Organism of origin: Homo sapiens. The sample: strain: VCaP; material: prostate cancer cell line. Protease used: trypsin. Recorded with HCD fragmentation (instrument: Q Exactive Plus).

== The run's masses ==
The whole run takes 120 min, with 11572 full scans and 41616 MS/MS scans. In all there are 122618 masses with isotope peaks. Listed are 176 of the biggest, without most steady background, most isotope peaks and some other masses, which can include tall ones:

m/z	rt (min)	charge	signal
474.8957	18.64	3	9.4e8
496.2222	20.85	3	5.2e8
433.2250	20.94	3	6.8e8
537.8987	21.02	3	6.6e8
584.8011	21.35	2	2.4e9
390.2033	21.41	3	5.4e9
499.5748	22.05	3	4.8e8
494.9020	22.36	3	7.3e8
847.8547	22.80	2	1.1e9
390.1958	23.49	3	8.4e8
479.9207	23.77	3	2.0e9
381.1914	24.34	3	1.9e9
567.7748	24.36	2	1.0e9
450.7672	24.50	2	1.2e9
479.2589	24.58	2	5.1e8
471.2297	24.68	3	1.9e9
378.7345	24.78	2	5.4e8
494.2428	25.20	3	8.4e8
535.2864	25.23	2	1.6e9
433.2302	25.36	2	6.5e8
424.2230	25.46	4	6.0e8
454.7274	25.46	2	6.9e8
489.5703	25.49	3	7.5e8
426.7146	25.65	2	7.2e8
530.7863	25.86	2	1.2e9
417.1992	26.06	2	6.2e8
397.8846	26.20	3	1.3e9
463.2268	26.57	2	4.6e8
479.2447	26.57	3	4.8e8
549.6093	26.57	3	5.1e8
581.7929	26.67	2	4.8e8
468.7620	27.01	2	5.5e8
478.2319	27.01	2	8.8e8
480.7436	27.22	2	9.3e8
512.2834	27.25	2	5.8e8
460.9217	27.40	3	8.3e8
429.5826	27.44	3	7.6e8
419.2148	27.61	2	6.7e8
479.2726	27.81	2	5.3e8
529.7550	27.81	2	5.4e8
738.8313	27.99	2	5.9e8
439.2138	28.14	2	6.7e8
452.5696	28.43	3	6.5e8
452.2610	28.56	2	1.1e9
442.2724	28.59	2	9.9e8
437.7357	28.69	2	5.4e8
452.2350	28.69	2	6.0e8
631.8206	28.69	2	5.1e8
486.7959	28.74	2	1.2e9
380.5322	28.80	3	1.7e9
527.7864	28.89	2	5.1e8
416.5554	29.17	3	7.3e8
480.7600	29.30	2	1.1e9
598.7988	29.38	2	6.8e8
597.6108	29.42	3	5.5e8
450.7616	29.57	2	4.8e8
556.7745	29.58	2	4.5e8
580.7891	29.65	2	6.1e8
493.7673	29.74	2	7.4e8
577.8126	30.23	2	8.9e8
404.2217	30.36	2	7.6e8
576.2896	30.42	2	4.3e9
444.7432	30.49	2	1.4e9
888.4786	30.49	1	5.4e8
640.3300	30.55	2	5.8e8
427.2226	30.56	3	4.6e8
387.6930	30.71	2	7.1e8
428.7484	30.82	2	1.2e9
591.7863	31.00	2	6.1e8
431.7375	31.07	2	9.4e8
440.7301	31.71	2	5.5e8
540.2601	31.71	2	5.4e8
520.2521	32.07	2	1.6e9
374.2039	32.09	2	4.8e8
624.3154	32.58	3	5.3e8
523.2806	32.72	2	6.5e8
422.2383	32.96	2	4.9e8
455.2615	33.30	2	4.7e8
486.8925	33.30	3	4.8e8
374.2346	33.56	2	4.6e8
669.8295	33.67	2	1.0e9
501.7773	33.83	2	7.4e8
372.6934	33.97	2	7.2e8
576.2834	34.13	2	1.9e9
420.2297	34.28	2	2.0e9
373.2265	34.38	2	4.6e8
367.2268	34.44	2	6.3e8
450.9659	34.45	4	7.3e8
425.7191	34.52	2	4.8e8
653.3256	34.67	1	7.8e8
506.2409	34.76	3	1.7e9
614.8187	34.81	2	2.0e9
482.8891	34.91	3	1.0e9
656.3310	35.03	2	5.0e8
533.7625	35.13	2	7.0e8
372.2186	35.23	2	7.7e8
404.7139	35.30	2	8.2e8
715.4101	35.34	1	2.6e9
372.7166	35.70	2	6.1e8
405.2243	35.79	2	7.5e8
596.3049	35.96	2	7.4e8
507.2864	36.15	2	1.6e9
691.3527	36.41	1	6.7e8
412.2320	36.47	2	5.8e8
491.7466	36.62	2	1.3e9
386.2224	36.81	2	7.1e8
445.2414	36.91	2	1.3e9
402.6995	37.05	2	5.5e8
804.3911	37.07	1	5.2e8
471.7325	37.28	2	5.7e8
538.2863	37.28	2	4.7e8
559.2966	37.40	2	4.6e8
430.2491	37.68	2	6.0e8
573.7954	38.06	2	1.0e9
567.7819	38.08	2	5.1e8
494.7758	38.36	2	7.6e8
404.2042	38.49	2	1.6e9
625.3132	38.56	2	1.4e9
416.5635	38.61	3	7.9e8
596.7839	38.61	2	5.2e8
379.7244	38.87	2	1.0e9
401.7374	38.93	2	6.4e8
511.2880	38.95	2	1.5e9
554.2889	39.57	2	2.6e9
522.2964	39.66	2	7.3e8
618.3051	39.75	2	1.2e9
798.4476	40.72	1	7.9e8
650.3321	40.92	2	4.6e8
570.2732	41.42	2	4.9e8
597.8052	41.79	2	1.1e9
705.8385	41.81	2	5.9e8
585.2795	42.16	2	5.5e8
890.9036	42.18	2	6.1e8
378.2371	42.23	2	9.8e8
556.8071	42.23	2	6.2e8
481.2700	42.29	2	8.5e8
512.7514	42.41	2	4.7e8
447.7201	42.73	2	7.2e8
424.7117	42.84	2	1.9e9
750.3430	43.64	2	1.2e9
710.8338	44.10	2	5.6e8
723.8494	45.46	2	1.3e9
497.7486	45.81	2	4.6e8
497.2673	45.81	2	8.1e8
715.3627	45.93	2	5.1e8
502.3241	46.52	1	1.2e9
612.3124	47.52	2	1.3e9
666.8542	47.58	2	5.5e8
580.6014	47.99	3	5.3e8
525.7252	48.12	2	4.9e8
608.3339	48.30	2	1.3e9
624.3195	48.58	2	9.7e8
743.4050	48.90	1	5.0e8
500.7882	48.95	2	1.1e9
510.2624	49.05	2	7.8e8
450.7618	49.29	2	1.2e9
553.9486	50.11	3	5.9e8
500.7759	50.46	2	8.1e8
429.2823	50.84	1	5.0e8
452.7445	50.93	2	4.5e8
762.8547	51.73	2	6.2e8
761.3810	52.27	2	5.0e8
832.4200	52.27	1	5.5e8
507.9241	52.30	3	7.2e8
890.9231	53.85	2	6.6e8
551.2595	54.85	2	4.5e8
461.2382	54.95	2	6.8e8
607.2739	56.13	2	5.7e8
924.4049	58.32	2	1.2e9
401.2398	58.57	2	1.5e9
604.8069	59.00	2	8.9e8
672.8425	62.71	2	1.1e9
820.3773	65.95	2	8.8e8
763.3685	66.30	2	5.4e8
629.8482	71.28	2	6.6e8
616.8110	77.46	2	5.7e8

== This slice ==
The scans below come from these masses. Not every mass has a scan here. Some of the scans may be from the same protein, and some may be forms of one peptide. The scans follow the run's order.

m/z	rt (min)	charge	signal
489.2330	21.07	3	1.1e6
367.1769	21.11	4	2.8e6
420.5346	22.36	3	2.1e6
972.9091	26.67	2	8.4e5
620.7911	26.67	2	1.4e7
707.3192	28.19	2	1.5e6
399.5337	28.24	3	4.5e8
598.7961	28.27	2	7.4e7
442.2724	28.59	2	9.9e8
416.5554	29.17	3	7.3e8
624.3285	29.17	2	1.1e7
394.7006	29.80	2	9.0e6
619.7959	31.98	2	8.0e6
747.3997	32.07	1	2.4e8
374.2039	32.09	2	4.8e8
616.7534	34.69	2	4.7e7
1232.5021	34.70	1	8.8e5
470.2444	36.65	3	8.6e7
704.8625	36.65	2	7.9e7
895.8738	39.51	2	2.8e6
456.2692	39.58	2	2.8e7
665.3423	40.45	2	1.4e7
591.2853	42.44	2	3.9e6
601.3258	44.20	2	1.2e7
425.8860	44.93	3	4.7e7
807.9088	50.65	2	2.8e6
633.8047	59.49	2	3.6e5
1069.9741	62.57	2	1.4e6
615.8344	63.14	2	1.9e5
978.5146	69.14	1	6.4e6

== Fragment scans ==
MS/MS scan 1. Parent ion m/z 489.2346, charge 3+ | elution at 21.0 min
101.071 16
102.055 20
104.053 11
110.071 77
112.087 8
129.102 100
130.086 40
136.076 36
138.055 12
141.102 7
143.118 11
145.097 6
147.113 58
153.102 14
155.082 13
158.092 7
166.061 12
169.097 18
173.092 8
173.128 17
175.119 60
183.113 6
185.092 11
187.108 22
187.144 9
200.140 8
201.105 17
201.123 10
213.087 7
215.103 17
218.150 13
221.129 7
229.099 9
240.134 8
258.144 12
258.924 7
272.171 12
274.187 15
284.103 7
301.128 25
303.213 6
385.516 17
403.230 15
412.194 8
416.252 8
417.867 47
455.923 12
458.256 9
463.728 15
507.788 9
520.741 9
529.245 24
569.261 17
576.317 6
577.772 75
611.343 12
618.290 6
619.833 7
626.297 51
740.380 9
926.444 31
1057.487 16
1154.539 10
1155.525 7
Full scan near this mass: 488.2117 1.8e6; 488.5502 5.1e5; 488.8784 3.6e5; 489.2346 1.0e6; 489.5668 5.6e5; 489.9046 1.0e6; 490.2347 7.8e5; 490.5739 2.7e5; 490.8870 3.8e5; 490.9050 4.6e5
ID: VDPPMGEEGNHKR
Match confidence: confident
Not ruled out: nothing close
Assignments:
mz,ion
175.119,y1
303.213,y2
611.343,y5
740.380,y6
926.444,y8
463.728,y8^2
1057.487,y9
529.245,y9^2
1154.539,y10
577.772,y10^2
385.516,y10^3
626.297,y11^2
417.867,y11^3
215.103,b2
158.092,y1-NH3
569.261,y10-NH3^2
187.108,a2
102.055,immonium E
104.053,immonium M
110.071,immonium H
112.087,immonium R-NH3

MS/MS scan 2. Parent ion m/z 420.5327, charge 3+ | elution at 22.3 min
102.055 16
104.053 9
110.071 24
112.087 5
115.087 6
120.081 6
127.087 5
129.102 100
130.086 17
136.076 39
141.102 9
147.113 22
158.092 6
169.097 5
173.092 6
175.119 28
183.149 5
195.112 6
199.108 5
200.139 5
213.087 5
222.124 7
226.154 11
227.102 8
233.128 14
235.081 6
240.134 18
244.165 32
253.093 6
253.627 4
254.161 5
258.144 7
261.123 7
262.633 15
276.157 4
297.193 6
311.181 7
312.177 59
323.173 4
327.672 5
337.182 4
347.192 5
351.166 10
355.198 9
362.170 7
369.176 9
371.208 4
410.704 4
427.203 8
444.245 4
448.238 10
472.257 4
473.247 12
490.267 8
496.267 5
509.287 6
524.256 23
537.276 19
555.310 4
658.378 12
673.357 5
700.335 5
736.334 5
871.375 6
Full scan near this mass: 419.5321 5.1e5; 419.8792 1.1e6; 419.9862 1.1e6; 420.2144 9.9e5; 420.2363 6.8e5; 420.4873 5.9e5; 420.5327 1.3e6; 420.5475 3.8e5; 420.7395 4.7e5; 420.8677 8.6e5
ID: KPYTMDPDHR
Match confidence: confident
Not ruled out: nothing close
Assignments:
mz,ion
175.119,y1
312.177,y2
427.203,y3
524.256,y4
262.633,y4^2
871.375,y7
226.154,b2
195.112,b3^2
490.267,b4
736.334,b6
158.092,y1-NH3
253.627,y4-H2O^2
371.208,b3-H2O
472.257,b4-H2O
473.247,b4-NH3
362.170,int(PYT)
104.053,immonium M
110.071,immonium H
112.087,immonium R-NH3
136.076,immonium Y

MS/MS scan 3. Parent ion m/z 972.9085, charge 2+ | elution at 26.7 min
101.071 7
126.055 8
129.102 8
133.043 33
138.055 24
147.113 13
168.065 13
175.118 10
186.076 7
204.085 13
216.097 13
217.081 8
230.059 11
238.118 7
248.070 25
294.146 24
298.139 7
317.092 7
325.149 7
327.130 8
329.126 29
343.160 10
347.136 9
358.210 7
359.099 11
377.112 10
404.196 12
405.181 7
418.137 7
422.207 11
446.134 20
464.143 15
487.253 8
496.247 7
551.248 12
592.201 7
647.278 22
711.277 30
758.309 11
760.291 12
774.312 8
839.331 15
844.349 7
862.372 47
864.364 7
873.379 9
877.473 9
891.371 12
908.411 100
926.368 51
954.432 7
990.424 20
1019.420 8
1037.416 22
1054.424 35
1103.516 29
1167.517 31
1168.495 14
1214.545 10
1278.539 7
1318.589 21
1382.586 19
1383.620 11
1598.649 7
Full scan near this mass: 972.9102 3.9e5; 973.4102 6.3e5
ID: VSC[Carbamidomethyl]SESQLQSQC[Carbamidomethyl]EQM[Oxidation]K
Match confidence: confident
Not ruled out: nothing close
Assignments:
mz,ion
147.113,y1
294.146,y2
422.207,y3
551.248,y4
711.277,y5
839.331,y6
926.368,y7
1054.424,y8
1167.517,y9
1382.586,y11
1598.649,y13
347.136,b3
891.371,b8
129.102,y1-H2O
404.196,y3-H2O
405.181,y3-NH3
647.278,y5-CH4SO
862.372,y7-CH4SO
990.424,y8-CH4SO
1037.416,y8-NH3
1103.516,y9-CH4SO
1278.539,y10-NH3
329.126,b3-H2O
760.291,b7-H2O
873.379,b8-H2O
359.099,int(C[Carbamidomethyl]SE-H2O)
377.112,int(C[Carbamidomethyl]SE)
418.137,int(QC[Carbamidomethyl]E)
464.143,int(SC[Carbamidomethyl]SE)
101.071,immonium Q
133.043,immonium C(cam)

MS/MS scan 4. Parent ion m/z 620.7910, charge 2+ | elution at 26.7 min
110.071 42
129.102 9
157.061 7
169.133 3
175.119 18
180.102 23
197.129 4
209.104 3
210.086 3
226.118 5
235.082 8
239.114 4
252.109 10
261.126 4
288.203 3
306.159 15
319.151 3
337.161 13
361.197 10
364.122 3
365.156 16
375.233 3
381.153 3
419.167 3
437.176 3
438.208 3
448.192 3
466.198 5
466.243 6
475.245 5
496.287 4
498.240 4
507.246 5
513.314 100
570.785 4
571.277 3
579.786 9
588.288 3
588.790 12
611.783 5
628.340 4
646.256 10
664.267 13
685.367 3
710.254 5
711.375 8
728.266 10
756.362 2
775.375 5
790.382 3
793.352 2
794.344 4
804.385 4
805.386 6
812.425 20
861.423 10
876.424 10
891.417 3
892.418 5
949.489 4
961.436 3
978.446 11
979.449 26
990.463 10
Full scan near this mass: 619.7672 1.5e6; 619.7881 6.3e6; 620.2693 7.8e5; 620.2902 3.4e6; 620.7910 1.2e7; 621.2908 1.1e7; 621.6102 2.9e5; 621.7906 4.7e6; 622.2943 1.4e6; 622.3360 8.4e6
ID: [Formyl]-QAHTM[Oxidation]DPQLR
Match confidence: probable
Not ruled out: nothing close
Assignments:
mz,ion
175.119,y1
288.203,y2
513.314,y4
628.340,y5
775.375,y6
876.424,y7
507.246,y8^2
157.061,b1
365.156,b3
728.266,b6
496.287,y4-NH3
306.159,y5-NH3^2
711.375,y6-CH4SO
812.425,y7-CH4SO
949.489,y8-CH4SO
475.245,y8-CH4SO^2
498.240,y8-H2O^2
210.086,b2-H2O
448.192,b4-H2O
664.267,b6-CH4SO
710.254,b6-H2O
337.161,a3
588.790,precursor-CH4SO^2
611.783,precursor-H2O^2
209.104,int(AH)
226.118,int(PQ)
239.114,int(HT)
110.071,immonium H

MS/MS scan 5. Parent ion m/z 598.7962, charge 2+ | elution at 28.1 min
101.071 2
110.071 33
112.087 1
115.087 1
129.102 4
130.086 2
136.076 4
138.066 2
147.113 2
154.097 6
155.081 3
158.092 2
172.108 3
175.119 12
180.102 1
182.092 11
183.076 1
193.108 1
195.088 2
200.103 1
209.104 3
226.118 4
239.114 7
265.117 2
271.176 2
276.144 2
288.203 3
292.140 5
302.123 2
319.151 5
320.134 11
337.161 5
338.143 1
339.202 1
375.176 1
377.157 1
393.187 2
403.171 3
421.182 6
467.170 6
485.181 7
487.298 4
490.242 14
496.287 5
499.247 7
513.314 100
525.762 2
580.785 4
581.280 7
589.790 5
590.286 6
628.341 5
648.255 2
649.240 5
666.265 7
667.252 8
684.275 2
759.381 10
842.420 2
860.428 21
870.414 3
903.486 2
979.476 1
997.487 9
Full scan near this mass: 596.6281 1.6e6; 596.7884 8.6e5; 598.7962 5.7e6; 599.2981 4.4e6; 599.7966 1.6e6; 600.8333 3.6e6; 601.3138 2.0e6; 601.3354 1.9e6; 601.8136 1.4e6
Relative to scan 4, the neutral mass is about 43.99 Da lighter. Recurring here: that scan's y1, y2, y4 and y5. Moved by the same mass: scan 4's b6 to 684.275.
ID: QAHTMDPQLR
Match confidence: confident
Not ruled out: nothing close
Assignments:
mz,ion
175.119,y1
288.203,y2
513.314,y4
628.341,y5
759.381,y6
860.428,y7
997.487,y8
499.247,y8^2
200.103,b2
337.161,b3
684.275,b6
158.092,y1-NH3
271.176,y2-NH3
496.287,y4-NH3
842.420,y7-H2O
979.476,y8-H2O
490.242,y8-H2O^2
525.762,y9-H2O^2
182.092,b2-H2O
183.076,b2-NH3
319.151,b3-H2O
320.134,b3-NH3
421.182,b4-NH3
666.265,b6-H2O
667.252,b6-NH3
101.071,a1
172.108,a2
589.790,precursor-H2O^2
590.286,precursor-NH3^2
209.104,int(AH)
226.118,int(PQ)
239.114,int(HT)
339.202,int(PQL)
485.181,int(HTMD)
110.071,immonium H
112.087,immonium R-NH3

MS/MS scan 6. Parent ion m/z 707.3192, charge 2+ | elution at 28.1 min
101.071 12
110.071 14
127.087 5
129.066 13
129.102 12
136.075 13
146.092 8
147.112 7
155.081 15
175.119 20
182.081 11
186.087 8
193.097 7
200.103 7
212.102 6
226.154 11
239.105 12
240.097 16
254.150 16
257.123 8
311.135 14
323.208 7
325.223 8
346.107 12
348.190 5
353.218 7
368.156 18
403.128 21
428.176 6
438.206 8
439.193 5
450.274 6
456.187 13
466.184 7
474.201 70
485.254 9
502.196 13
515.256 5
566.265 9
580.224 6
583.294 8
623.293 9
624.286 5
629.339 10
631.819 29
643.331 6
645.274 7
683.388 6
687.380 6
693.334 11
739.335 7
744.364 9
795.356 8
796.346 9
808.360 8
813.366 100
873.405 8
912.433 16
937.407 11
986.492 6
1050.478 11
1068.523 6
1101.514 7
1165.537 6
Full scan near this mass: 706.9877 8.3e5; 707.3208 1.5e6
ID: C[Trioxidation]PPGVVPAC[Carbamidomethyl]HNSK
Match confidence: probable
Not ruled out: nothing close
Assignments:
mz,ion
147.112,y1
348.190,y3
645.274,y5
813.366,y7
912.433,y8
1068.523,y10
583.294,y11^2
631.819,y12^2
346.107,b3
403.128,b4
502.196,b5
129.102,y1-H2O
795.356,y7-H2O
796.346,y7-NH3
474.201,a5
254.150,int(PGV)
353.218,int(PGVV)
450.274,int(PPGVV)
466.184,int(PAC[Carbamidomethyl]H)
110.071,immonium H

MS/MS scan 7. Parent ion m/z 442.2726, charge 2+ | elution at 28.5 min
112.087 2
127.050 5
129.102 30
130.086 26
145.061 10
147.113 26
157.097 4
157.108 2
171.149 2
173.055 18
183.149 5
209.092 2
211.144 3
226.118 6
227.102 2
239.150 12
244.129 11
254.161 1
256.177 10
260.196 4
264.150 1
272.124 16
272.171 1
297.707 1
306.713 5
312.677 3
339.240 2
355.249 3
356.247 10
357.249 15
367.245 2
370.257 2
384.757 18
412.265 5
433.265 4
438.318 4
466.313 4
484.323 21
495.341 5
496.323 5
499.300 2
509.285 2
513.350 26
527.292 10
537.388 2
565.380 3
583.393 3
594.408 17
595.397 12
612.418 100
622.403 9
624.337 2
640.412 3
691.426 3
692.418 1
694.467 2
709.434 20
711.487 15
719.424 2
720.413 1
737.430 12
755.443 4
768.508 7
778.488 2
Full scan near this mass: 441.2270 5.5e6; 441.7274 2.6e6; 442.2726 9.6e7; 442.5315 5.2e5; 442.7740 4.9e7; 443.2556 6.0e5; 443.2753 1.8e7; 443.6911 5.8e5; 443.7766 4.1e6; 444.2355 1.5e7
ID: DGVVRPLK
Match confidence: confident
Not ruled out: nothing close
Assignments:
mz,ion
147.113,y1
260.196,y2
357.249,y3
513.350,y4
612.418,y5
306.713,y5^2
711.487,y6
356.247,y6^2
768.508,y7
384.757,y7^2
173.055,b2
272.124,b3
527.292,b5
264.150,b5^2
312.677,b6^2
737.430,b7
129.102,y1-H2O
130.086,y1-NH3
339.240,y3-H2O
495.341,y4-H2O
496.323,y4-NH3
595.397,y5-NH3
694.467,y6-NH3
509.285,b5-H2O
719.424,b7-H2O
145.061,a2
244.129,a3
499.300,a5
709.434,a7
433.265,precursor-H2O^2
157.097,int(GV)
183.149,int(PL-CO)
211.144,int(PL)
254.161,int(RP)
256.177,int(VR)
367.245,int(RPL)
412.265,int(GVVR)
466.313,int(VRPL)
112.087,immonium R-NH3

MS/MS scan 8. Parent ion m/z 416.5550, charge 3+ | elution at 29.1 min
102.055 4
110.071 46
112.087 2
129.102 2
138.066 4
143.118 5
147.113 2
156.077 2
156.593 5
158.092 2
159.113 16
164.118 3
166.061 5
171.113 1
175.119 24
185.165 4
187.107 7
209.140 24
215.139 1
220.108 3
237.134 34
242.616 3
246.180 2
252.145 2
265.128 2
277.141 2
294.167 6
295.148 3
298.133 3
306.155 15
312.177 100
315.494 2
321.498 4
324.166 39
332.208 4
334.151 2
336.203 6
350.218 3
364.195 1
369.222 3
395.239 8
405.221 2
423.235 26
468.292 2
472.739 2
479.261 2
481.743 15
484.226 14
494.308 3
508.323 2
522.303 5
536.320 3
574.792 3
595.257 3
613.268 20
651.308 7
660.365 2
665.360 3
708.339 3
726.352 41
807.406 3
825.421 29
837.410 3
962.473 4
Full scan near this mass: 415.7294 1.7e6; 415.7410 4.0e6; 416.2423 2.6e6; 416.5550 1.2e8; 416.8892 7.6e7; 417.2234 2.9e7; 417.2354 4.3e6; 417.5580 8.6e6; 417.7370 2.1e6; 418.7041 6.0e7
ID: VSVHVIEGDHR
Match confidence: confident
Not ruled out: nothing close
Assignments:
mz,ion
175.119,y1
312.177,y2
156.593,y2^2
484.226,y4
242.616,y4^2
613.268,y5
726.352,y6
825.421,y7
962.473,y8
481.743,y8^2
321.498,y8^3
574.792,y10^2
187.107,b2
423.235,b4
522.303,b5
158.092,y1-NH3
294.167,y2-H2O
295.148,y2-NH3
595.257,y5-H2O
298.133,y5-H2O^2
708.339,y6-H2O
807.406,y7-H2O
472.739,y8-H2O^2
405.221,b4-H2O
159.113,a2
395.239,a4
494.308,a5
209.140,int(VH-CO)
237.134,int(VH)
306.155,int(SVH-H2O)
324.166,int(SVH)
336.203,int(VHV)
350.218,int(HVI)
479.261,int(HVIE)
102.055,immonium E
110.071,immonium H
112.087,immonium R-NH3

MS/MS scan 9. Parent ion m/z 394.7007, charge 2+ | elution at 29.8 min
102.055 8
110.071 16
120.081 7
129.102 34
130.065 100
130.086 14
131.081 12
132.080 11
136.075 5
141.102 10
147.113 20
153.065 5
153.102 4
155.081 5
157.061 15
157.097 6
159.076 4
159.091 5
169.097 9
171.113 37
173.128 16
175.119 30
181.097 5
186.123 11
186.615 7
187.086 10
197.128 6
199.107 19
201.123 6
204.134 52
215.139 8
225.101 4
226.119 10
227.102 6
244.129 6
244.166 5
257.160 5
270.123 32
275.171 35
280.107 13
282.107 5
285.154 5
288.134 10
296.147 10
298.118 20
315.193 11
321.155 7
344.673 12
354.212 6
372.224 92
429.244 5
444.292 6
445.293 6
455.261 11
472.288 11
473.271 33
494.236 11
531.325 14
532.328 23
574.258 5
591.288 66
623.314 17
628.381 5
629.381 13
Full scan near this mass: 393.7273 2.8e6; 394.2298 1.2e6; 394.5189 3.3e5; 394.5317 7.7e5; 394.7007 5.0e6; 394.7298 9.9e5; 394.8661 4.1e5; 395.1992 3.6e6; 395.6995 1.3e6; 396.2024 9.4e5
ID: EWTPAGK
Match confidence: confident
Not ruled out: nothing close
Assignments:
mz,ion
147.113,y1
204.134,y2
275.171,y3
372.224,y4
186.615,y4^2
473.271,y5
129.102,y1-H2O
130.086,y1-NH3
186.123,y2-H2O
257.160,y3-H2O
354.212,y4-H2O
455.261,y5-H2O
298.118,b2-H2O
102.055,a1
288.134,a2
226.119,int(PAG)
159.091,immonium W

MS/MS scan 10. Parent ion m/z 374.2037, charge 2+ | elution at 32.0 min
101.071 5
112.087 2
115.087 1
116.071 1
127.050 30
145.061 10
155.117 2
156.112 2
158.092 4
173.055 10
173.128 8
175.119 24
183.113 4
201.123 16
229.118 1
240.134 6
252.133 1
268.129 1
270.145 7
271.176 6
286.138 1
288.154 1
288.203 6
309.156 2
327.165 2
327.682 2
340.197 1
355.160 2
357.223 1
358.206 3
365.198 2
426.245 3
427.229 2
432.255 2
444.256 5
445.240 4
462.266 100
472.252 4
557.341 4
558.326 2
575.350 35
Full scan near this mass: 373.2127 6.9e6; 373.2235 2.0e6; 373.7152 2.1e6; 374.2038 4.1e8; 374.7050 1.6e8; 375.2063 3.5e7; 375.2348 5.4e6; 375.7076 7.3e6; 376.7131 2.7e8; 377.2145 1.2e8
ID: GDLSSIR
Match confidence: probable
Not ruled out: nothing close
Assignments:
mz,ion
175.119,y1
288.203,y2
462.266,y4
575.350,y5
173.055,b2
286.138,b3
158.092,y1-NH3
271.176,y2-NH3
357.223,y3-H2O
358.206,y3-NH3
444.256,y4-H2O
445.240,y4-NH3
557.341,y5-H2O
558.326,y5-NH3
268.129,b3-H2O
355.160,b4-H2O
145.061,a2
365.198,precursor-H2O^2
173.128,int(LS-CO)
183.113,int(LS-H2O)
201.123,int(LS)
229.118,int(DL)
270.145,int(LSS-H2O)
288.154,int(LSS)
112.087,immonium R-NH3

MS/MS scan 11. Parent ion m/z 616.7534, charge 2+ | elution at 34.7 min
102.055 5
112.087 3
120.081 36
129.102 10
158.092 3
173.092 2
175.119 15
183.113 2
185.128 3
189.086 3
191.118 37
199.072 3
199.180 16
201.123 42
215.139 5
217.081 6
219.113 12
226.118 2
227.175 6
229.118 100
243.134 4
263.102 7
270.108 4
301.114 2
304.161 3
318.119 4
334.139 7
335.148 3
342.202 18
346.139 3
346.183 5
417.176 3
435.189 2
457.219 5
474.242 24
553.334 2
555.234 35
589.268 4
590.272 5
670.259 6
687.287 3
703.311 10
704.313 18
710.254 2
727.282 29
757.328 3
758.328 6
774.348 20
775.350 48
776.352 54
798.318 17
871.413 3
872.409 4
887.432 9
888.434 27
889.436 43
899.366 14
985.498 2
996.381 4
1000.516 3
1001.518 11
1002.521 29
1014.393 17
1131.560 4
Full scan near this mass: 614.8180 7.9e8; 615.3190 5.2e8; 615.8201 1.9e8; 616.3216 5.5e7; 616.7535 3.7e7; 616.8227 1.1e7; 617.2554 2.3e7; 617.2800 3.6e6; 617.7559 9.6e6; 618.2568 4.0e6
ID: AFDTAGN[Deamidated]GYC[Carbamidomethyl]R
Match confidence: confident
Not ruled out: nothing close
Assignments:
mz,ion
175.119,y1
335.148,y2
555.234,y4
670.259,y5
727.282,y6
798.318,y7
899.366,y8
1014.393,y9
219.113,b2
334.139,b3
435.189,b4
158.092,y1-NH3
318.119,y2-NH3
710.254,y6-NH3
996.381,y9-H2O
417.176,b4-H2O
191.118,a2
301.114,int(AGN[Deamidated]G)
112.087,immonium R-NH3
120.081,immonium F

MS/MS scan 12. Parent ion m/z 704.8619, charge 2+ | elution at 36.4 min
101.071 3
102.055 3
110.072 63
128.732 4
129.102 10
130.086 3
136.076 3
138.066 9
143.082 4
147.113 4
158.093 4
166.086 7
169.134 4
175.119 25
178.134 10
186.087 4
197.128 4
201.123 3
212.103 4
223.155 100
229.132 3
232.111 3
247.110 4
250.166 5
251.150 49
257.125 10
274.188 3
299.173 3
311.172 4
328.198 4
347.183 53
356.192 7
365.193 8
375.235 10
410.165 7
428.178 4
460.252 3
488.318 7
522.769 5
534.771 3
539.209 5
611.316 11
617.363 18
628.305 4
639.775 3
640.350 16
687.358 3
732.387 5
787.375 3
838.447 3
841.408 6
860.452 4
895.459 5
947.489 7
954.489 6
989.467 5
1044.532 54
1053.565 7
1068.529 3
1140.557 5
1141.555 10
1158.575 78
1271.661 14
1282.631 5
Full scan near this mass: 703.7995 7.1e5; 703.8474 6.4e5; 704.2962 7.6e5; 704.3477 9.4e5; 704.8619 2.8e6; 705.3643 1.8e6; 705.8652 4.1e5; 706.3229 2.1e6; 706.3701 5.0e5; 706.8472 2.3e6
ID: HINPSQDELTVR
Match confidence: confident
Not ruled out: nothing close
Assignments:
mz,ion
175.119,y1
274.188,y2
375.235,y3
488.318,y4
617.363,y5
732.387,y6
860.452,y7
1044.532,y9
522.769,y9^2
1158.575,y10
1271.661,y11
251.150,b2
365.193,b3
158.093,y1-NH3
1140.557,y10-H2O
1141.555,y10-NH3
347.183,b3-H2O
223.155,a2
201.123,int(TV)
212.103,int(NP)
428.178,int(PSQD)
101.071,immonium Q
102.055,immonium E
110.072,immonium H

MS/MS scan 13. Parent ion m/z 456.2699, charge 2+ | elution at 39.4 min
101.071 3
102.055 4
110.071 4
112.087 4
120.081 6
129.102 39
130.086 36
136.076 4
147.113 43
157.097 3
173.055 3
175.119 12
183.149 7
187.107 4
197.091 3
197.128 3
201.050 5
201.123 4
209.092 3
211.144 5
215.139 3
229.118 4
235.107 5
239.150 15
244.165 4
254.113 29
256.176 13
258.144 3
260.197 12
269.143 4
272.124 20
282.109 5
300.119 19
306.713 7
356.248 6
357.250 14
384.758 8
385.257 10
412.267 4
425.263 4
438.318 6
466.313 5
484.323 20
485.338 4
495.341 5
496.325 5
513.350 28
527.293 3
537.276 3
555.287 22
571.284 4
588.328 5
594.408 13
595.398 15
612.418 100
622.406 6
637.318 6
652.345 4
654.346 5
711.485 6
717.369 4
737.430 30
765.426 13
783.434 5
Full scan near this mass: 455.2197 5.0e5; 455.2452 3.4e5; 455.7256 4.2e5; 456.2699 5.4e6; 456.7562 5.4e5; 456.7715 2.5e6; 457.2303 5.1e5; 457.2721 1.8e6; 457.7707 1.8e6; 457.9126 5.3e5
Compared with scan 7, this peptide measures about 27.99 Da heavier. The peaks in common include that scan's y2, y3, y4, y5, y5^2, y6, y6^2 and y7^2. Moved by the same mass: that scan's b2 to 201.050, b3 to 300.119, b5 to 555.287, b7 to 765.426.
ID: [Formyl]-DGVVRPLK
Match confidence: probable
Not ruled out: nothing close
Assignments:
mz,ion
147.113,y1
260.197,y2
357.250,y3
513.350,y4
612.418,y5
306.713,y5^2
711.485,y6
356.248,y6^2
384.758,y7^2
201.050,b2
300.119,b3
555.287,b5
652.345,b6
765.426,b7
129.102,y1-H2O
130.086,y1-NH3
495.341,y4-H2O
496.325,y4-NH3
282.109,b3-H2O
537.276,b5-H2O
269.143,b5-H2O^2
173.055,a2
272.124,a3
527.293,a5
737.430,a7
157.097,int(GV)
183.149,int(PL-CO)
211.144,int(PL)
256.176,int(VR)
412.267,int(GVVR)
466.313,int(VRPL)
112.087,immonium R-NH3

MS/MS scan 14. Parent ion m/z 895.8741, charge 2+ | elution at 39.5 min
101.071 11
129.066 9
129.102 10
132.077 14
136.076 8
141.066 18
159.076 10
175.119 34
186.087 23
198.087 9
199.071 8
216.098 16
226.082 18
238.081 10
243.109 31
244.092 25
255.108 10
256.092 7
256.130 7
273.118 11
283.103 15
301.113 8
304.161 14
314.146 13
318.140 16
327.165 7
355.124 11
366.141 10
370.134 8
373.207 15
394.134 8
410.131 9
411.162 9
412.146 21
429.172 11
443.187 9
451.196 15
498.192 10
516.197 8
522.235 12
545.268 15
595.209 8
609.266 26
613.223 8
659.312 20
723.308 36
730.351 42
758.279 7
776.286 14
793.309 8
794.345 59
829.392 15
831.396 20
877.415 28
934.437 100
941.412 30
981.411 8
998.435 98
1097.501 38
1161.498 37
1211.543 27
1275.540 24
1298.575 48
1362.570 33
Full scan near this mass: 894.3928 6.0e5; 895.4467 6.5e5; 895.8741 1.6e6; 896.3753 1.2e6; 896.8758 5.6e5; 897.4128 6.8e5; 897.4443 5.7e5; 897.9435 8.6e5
ID: GN[Deamidated]AGQSNYGFANSAM[Oxidation]ER
Match confidence: confident
Not ruled out: nothing close
Assignments:
mz,ion
175.119,y1
304.161,y2
451.196,y3
522.235,y4
609.266,y5
723.308,y6
794.345,y7
941.412,y8
998.435,y9
1161.498,y10
1275.540,y11
1362.570,y12
244.092,b3
301.113,b4
429.172,b5
793.309,b8
545.268,y5-CH4SO
659.312,y6-CH4SO
730.351,y7-CH4SO
877.415,y8-CH4SO
934.437,y9-CH4SO
981.411,y9-NH3
1097.501,y10-CH4SO
1211.543,y11-CH4SO
1298.575,y12-CH4SO
226.082,b3-H2O
283.103,b4-H2O
411.162,b5-H2O
412.146,b5-NH3
498.192,b6-H2O
613.223,b7-NH3
776.286,b8-NH3
216.098,a3
273.118,a4
129.066,int(AG)
141.066,int(SA-H2O)
159.076,int(SA)
186.087,int(GQ)
101.071,immonium Q
136.076,immonium Y

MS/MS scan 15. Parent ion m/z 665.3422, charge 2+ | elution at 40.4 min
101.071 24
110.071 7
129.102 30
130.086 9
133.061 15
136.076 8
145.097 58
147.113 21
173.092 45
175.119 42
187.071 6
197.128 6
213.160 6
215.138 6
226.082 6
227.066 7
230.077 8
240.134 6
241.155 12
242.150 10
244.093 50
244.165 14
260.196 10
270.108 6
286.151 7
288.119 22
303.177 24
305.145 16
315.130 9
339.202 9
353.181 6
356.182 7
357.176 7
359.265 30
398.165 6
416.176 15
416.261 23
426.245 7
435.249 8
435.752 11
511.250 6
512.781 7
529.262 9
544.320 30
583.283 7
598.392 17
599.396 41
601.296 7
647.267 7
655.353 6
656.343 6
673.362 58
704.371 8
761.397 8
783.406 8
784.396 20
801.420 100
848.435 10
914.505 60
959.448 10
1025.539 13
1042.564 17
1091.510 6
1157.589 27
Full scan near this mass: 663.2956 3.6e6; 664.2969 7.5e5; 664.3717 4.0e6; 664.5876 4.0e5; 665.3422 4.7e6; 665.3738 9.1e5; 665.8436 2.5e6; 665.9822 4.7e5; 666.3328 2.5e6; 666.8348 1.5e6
ID: TADQLQEQLQR
Match confidence: confident
Not ruled out: nothing close
Assignments:
mz,ion
175.119,y1
303.177,y2
416.261,y3
544.320,y4
673.362,y5
801.420,y6
914.505,y7
1042.564,y8
1157.589,y9
173.092,b2
288.119,b3
416.176,b4
529.262,b5
286.151,y2-NH3
655.353,y5-H2O
783.406,y6-H2O
784.396,y6-NH3
1025.539,y8-NH3
512.781,y8-H2O^2
270.108,b3-H2O
398.165,b4-H2O
511.250,b5-H2O
145.097,a2
187.071,int(AD)
242.150,int(QL)
244.093,int(DQ)
315.130,int(ADQ)
357.176,int(DQL)
101.071,immonium Q

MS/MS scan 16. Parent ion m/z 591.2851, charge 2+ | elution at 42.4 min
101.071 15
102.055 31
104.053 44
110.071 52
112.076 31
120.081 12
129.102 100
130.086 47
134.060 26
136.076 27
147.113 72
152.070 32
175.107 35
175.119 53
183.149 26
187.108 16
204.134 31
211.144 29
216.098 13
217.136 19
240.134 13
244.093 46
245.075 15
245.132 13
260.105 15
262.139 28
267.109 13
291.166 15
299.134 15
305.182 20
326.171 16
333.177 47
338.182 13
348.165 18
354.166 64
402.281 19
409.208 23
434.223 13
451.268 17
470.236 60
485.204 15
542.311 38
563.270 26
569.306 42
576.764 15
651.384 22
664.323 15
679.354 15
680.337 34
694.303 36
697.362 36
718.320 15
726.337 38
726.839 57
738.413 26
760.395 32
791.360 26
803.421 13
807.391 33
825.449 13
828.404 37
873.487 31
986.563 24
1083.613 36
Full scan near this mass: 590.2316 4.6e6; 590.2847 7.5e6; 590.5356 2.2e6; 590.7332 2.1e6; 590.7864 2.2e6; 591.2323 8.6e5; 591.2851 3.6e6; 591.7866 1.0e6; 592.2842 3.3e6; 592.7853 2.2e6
ID: [Gln->pyro-Glu]-QELMQVHGEK
Match confidence: confident
Not ruled out: nothing close
Assignments:
mz,ion
147.113,y1
333.177,y3
470.236,y4
569.306,y5
697.362,y6
828.404,y7
354.166,b3
485.204,b4
129.102,y1-H2O
130.086,y1-NH3
679.354,y6-H2O
680.337,y6-NH3
326.171,a3
101.071,immonium Q
102.055,immonium E
104.053,immonium M
110.071,immonium H

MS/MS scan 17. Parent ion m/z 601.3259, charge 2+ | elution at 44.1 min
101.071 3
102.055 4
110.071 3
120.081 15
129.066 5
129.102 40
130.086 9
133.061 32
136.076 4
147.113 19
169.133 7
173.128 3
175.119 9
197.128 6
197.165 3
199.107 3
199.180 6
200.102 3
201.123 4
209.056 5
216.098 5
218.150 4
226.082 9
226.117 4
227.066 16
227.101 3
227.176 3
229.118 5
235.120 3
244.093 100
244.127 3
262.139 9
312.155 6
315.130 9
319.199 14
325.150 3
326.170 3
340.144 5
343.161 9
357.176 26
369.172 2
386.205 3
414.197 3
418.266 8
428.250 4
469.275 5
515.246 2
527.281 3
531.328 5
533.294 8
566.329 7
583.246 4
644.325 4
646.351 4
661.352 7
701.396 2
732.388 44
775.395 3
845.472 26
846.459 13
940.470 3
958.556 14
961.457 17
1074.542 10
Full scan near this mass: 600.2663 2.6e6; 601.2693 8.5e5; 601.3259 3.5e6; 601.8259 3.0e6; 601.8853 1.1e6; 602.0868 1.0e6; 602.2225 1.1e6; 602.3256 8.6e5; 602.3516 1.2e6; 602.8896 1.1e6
ID: DQLIAQDVTAK
Match confidence: confident
Not ruled out: nothing close
Assignments:
mz,ion
147.113,y1
218.150,y2
319.199,y3
418.266,y4
533.294,y5
661.352,y6
732.388,y7
845.472,y8
958.556,y9
244.093,b2
357.176,b3
129.102,y1-H2O
130.086,y1-NH3
201.123,y2-NH3
644.325,y6-NH3
226.082,b2-H2O
227.066,b2-NH3
216.098,a2
199.180,int(LI-CO)
200.102,int(AQ)
227.176,int(LI)
315.130,int(AQD)
343.161,int(QDV)
414.197,int(AQDV)
101.071,immonium Q

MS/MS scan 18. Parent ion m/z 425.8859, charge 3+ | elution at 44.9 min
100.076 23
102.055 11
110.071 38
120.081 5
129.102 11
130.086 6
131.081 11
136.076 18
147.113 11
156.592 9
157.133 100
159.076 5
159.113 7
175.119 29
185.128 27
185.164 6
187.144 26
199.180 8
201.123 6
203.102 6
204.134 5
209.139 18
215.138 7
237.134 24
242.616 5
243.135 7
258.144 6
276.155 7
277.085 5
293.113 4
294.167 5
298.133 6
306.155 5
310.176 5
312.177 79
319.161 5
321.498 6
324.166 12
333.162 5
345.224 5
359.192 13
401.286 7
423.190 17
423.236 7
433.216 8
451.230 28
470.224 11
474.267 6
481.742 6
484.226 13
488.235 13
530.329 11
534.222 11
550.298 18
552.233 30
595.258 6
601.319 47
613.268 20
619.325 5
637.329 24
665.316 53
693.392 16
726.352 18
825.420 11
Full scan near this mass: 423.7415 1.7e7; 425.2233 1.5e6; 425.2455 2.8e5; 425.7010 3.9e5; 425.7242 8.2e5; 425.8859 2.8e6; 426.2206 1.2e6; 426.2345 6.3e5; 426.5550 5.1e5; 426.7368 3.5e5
Relative to scan 8, this peptide measures about 27.99 Da heavier. Shared peaks include that scan's y2^2, y4, y4^2, y5, y6, y7, y8^2 and y8^3. Shifted by that mass: scan 8's b4 to 451.230, b5 to 550.298.
ID: [Formyl]-VSVHVIEGDHR
Match confidence: likely
Not ruled out: nothing close
Assignments:
mz,ion
175.119,y1
312.177,y2
156.592,y2^2
484.226,y4
242.616,y4^2
613.268,y5
726.352,y6
825.420,y7
481.742,y8^2
321.498,y8^3
451.230,b4
550.298,b5
294.167,y2-H2O
595.258,y5-H2O
298.133,y5-H2O^2
433.216,b4-H2O
100.076,a1
423.236,a4
306.155,int(SVH-H2O)
324.166,int(SVH)
102.055,immonium E
110.071,immonium H

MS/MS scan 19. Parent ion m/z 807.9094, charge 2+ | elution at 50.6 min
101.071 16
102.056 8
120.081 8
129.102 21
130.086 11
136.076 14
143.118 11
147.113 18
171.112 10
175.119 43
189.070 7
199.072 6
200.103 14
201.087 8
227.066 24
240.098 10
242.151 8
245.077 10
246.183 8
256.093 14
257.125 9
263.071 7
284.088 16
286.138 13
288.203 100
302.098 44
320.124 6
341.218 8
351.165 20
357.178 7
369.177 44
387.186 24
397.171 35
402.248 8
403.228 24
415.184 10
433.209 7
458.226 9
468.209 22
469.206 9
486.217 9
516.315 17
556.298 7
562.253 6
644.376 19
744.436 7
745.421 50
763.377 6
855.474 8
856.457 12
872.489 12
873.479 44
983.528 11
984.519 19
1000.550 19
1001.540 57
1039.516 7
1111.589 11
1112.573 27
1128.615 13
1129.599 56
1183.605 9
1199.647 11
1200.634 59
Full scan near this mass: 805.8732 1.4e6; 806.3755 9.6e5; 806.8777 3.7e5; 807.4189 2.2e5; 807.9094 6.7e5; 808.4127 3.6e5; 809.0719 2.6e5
ID: EDGLAQQQTQLN[Deamidated]LR
Match confidence: confident
Not ruled out: nothing close
Assignments:
mz,ion
175.119,y1
288.203,y2
403.228,y3
516.315,y4
644.376,y5
745.421,y6
873.479,y7
1001.540,y8
1129.599,y9
1200.634,y10
245.077,b2
302.098,b3
415.184,b4
486.217,b5
855.474,y7-H2O
856.457,y7-NH3
983.528,y8-H2O
984.519,y8-NH3
1111.589,y9-H2O
1112.573,y9-NH3
556.298,y9-H2O^2
1183.605,y10-NH3
227.066,b2-H2O
284.088,b3-H2O
397.171,b4-H2O
468.209,b5-H2O
102.056,a1
387.186,a4
458.226,a5
143.118,int(GL-CO)
171.112,int(GL)
200.103,int(AQ)
242.151,int(QL)
257.125,int(QQ)
286.138,int(DGL)
357.178,int(QLN[Deamidated])
101.071,immonium Q

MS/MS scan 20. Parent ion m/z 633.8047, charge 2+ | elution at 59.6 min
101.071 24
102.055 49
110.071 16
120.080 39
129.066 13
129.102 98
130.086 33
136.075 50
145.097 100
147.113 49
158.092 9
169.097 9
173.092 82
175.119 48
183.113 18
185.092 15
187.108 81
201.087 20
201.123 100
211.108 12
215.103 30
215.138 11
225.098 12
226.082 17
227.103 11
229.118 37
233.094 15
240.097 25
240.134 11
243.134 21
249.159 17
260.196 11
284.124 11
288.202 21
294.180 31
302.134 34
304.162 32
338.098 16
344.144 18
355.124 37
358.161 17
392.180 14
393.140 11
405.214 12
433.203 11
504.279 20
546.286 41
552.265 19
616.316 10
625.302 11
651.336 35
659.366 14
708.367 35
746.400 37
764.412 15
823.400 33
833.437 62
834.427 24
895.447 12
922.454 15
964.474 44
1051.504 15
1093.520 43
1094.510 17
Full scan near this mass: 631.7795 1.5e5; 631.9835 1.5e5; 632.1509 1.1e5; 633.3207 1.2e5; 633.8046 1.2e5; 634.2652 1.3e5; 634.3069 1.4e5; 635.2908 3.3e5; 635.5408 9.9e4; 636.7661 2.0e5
ID: QNEMIVEEFK
Match confidence: confident
Not ruled out: nothing close
Assignments:
mz,ion
147.113,y1
294.180,y2
552.265,y4
651.336,y5
764.412,y6
895.447,y7
129.102,y1-H2O
130.086,y1-NH3
405.214,y3-H2O
746.400,y6-H2O
225.098,b2-H2O
226.082,b2-NH3
355.124,b3-NH3
101.071,a1
625.302,precursor-NH3^2
358.161,int(VEE)
102.055,immonium E
120.080,immonium F

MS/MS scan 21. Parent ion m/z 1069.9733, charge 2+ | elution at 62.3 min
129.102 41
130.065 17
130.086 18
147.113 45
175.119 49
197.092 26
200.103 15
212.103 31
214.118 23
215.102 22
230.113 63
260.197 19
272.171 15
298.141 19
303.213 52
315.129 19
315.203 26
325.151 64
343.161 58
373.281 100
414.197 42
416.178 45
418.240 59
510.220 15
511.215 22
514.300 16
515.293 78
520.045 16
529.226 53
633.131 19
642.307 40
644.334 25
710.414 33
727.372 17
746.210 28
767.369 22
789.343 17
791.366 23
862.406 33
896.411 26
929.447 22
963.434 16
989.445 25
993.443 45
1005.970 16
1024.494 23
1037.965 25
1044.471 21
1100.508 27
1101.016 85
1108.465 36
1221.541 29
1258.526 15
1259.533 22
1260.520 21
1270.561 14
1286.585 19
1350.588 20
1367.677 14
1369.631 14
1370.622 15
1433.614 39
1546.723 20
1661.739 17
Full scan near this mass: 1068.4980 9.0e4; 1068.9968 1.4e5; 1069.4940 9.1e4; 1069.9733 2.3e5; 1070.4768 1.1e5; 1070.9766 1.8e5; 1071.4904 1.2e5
ID: [Acetyl]-ATQADLM[Oxidation]ELDMAM[Oxidation]EPDRK
Match confidence: confident
Not ruled out: nothing close
Assignments:
mz,ion
147.113,y1
303.213,y2
418.240,y3
515.293,y4
644.334,y5
791.366,y6
862.406,y7
993.443,y8
1108.465,y9
1221.541,y10
1350.588,y11
215.102,b2
343.161,b3
414.197,b4
529.226,b5
642.307,b6
789.343,b7
129.102,y1-H2O
130.086,y1-NH3
727.372,y6-CH4SO
929.447,y8-CH4SO
1044.471,y9-CH4SO
1546.723,y13-CH4SO
1661.739,y14-CH4SO
197.092,b2-H2O
325.151,b3-H2O
511.215,b5-H2O
1259.533,b11-H2O
1260.520,b11-NH3
1037.965,precursor-CH4SO^2
200.103,int(QA)
212.103,int(TQ-H2O)
230.113,int(TQ)
315.129,int(QAD)
416.178,int(TQAD)

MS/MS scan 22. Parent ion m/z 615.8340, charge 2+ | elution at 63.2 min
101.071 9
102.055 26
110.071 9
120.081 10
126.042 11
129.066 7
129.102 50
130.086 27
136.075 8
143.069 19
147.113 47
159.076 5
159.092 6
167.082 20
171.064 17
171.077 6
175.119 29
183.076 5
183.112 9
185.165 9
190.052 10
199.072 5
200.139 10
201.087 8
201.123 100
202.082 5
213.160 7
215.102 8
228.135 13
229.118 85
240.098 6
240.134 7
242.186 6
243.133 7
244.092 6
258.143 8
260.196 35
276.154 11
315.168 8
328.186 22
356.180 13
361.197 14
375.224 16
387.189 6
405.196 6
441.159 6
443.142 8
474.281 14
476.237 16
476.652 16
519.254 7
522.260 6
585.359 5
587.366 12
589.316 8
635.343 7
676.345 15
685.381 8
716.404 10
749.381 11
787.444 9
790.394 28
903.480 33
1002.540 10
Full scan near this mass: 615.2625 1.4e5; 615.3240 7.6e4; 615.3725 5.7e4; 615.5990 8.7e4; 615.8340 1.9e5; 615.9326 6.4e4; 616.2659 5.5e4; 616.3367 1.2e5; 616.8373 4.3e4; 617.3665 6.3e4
ID: DLVLNSLAEEK
Match confidence: confident
Not ruled out: nothing close
Assignments:
mz,ion
147.113,y1
276.154,y2
405.196,y3
476.237,y4
589.316,y5
676.345,y6
790.394,y7
903.480,y8
1002.540,y9
229.118,b2
328.186,b3
129.102,y1-H2O
130.086,y1-NH3
258.143,y2-H2O
387.189,y3-H2O
201.123,a2
183.076,int(AE-H2O)
185.165,int(LV-CO)
200.139,int(LN-CO)
201.087,int(AE)
202.082,int(NS)
213.160,int(LV)
228.135,int(LN)
315.168,int(LNS)
102.055,immonium E

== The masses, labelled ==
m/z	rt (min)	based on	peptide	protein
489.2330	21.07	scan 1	VDPPMGEEGNHKR	LARP1
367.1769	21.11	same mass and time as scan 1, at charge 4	VDPPMGEEGNHKR	LARP1
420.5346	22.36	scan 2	KPYTMDPDHR	AP3B1
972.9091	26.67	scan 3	VSC[Carbamidomethyl]SESQLQSQC[Carbamidomethyl]EQM[Oxidation]K	CCDC186
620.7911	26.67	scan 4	[Formyl]-QAHTM[Oxidation]DPQLR	FASN
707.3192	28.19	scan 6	C[Trioxidation]PPGVVPAC[Carbamidomethyl]HNSK	FASN
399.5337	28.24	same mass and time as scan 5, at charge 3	QAHTMDPQLR	FASN
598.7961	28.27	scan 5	QAHTMDPQLR	FASN
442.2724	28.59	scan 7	DGVVRPLK	FASN
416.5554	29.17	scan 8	VSVHVIEGDHR	FASN
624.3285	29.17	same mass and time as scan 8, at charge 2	VSVHVIEGDHR	FASN
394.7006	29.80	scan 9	EWTPAGK	AP3B1
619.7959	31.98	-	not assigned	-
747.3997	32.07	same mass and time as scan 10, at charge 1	GDLSSIR	FASN
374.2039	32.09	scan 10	GDLSSIR	FASN
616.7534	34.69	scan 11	AFDTAGN[Deamidated]GYC[Carbamidomethyl]R	FASN
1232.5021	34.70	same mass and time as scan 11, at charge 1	AFDTAGN[Deamidated]GYC[Carbamidomethyl]R	FASN
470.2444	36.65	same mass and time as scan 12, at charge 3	HINPSQDELTVR	ADGRG2
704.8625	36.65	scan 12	HINPSQDELTVR	ADGRG2
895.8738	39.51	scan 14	GN[Deamidated]AGQSNYGFANSAM[Oxidation]ER	FASN
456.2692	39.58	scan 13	[Formyl]-DGVVRPLK	FASN
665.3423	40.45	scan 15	TADQLQEQLQR	CCDC186
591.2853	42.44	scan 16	[Gln->pyro-Glu]-QELMQVHGEK	GOLGA3
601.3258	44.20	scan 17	DQLIAQDVTAK	CCDC186
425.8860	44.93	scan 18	[Formyl]-VSVHVIEGDHR (uncertain)	FASN, if the peptide is right
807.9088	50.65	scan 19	EDGLAQQQTQLN[Deamidated]LR	FASN
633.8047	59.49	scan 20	QNEMIVEEFK	UACA
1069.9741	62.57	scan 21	[Acetyl]-ATQADLM[Oxidation]ELDMAM[Oxidation]EPDRK	CTNNB1
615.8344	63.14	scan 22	DLVLNSLAEEK	FASN
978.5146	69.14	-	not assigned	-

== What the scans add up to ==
- Scans 2 and 9: 2 peptides of AP-3 complex subunit beta-1 (AP3B1, O00203). These scans cover residues 289-298 and 659-665 of its 1094 residues.
- Scans 3, 15 and 17: 3 peptides of Coiled-coil domain-containing protein 186 (CCDC186, Q7Z3E2). These scans cover residues 270-280, 542-552 and 616-631 of its 898 residues.
- Scans 4, 5, 6, 7, 8, 10, 11, 13, 14, 19 and 22: 9 peptides of Fatty acid synthase (FASN, P49327). These scans cover residues 71-80, 214-224, 634-646, 1539-1545, 1742-1752, 1820-1827, 2027-2043, 2207-2220 and 2472-2482 of its 2511 residues. Scan 18 may belong here too.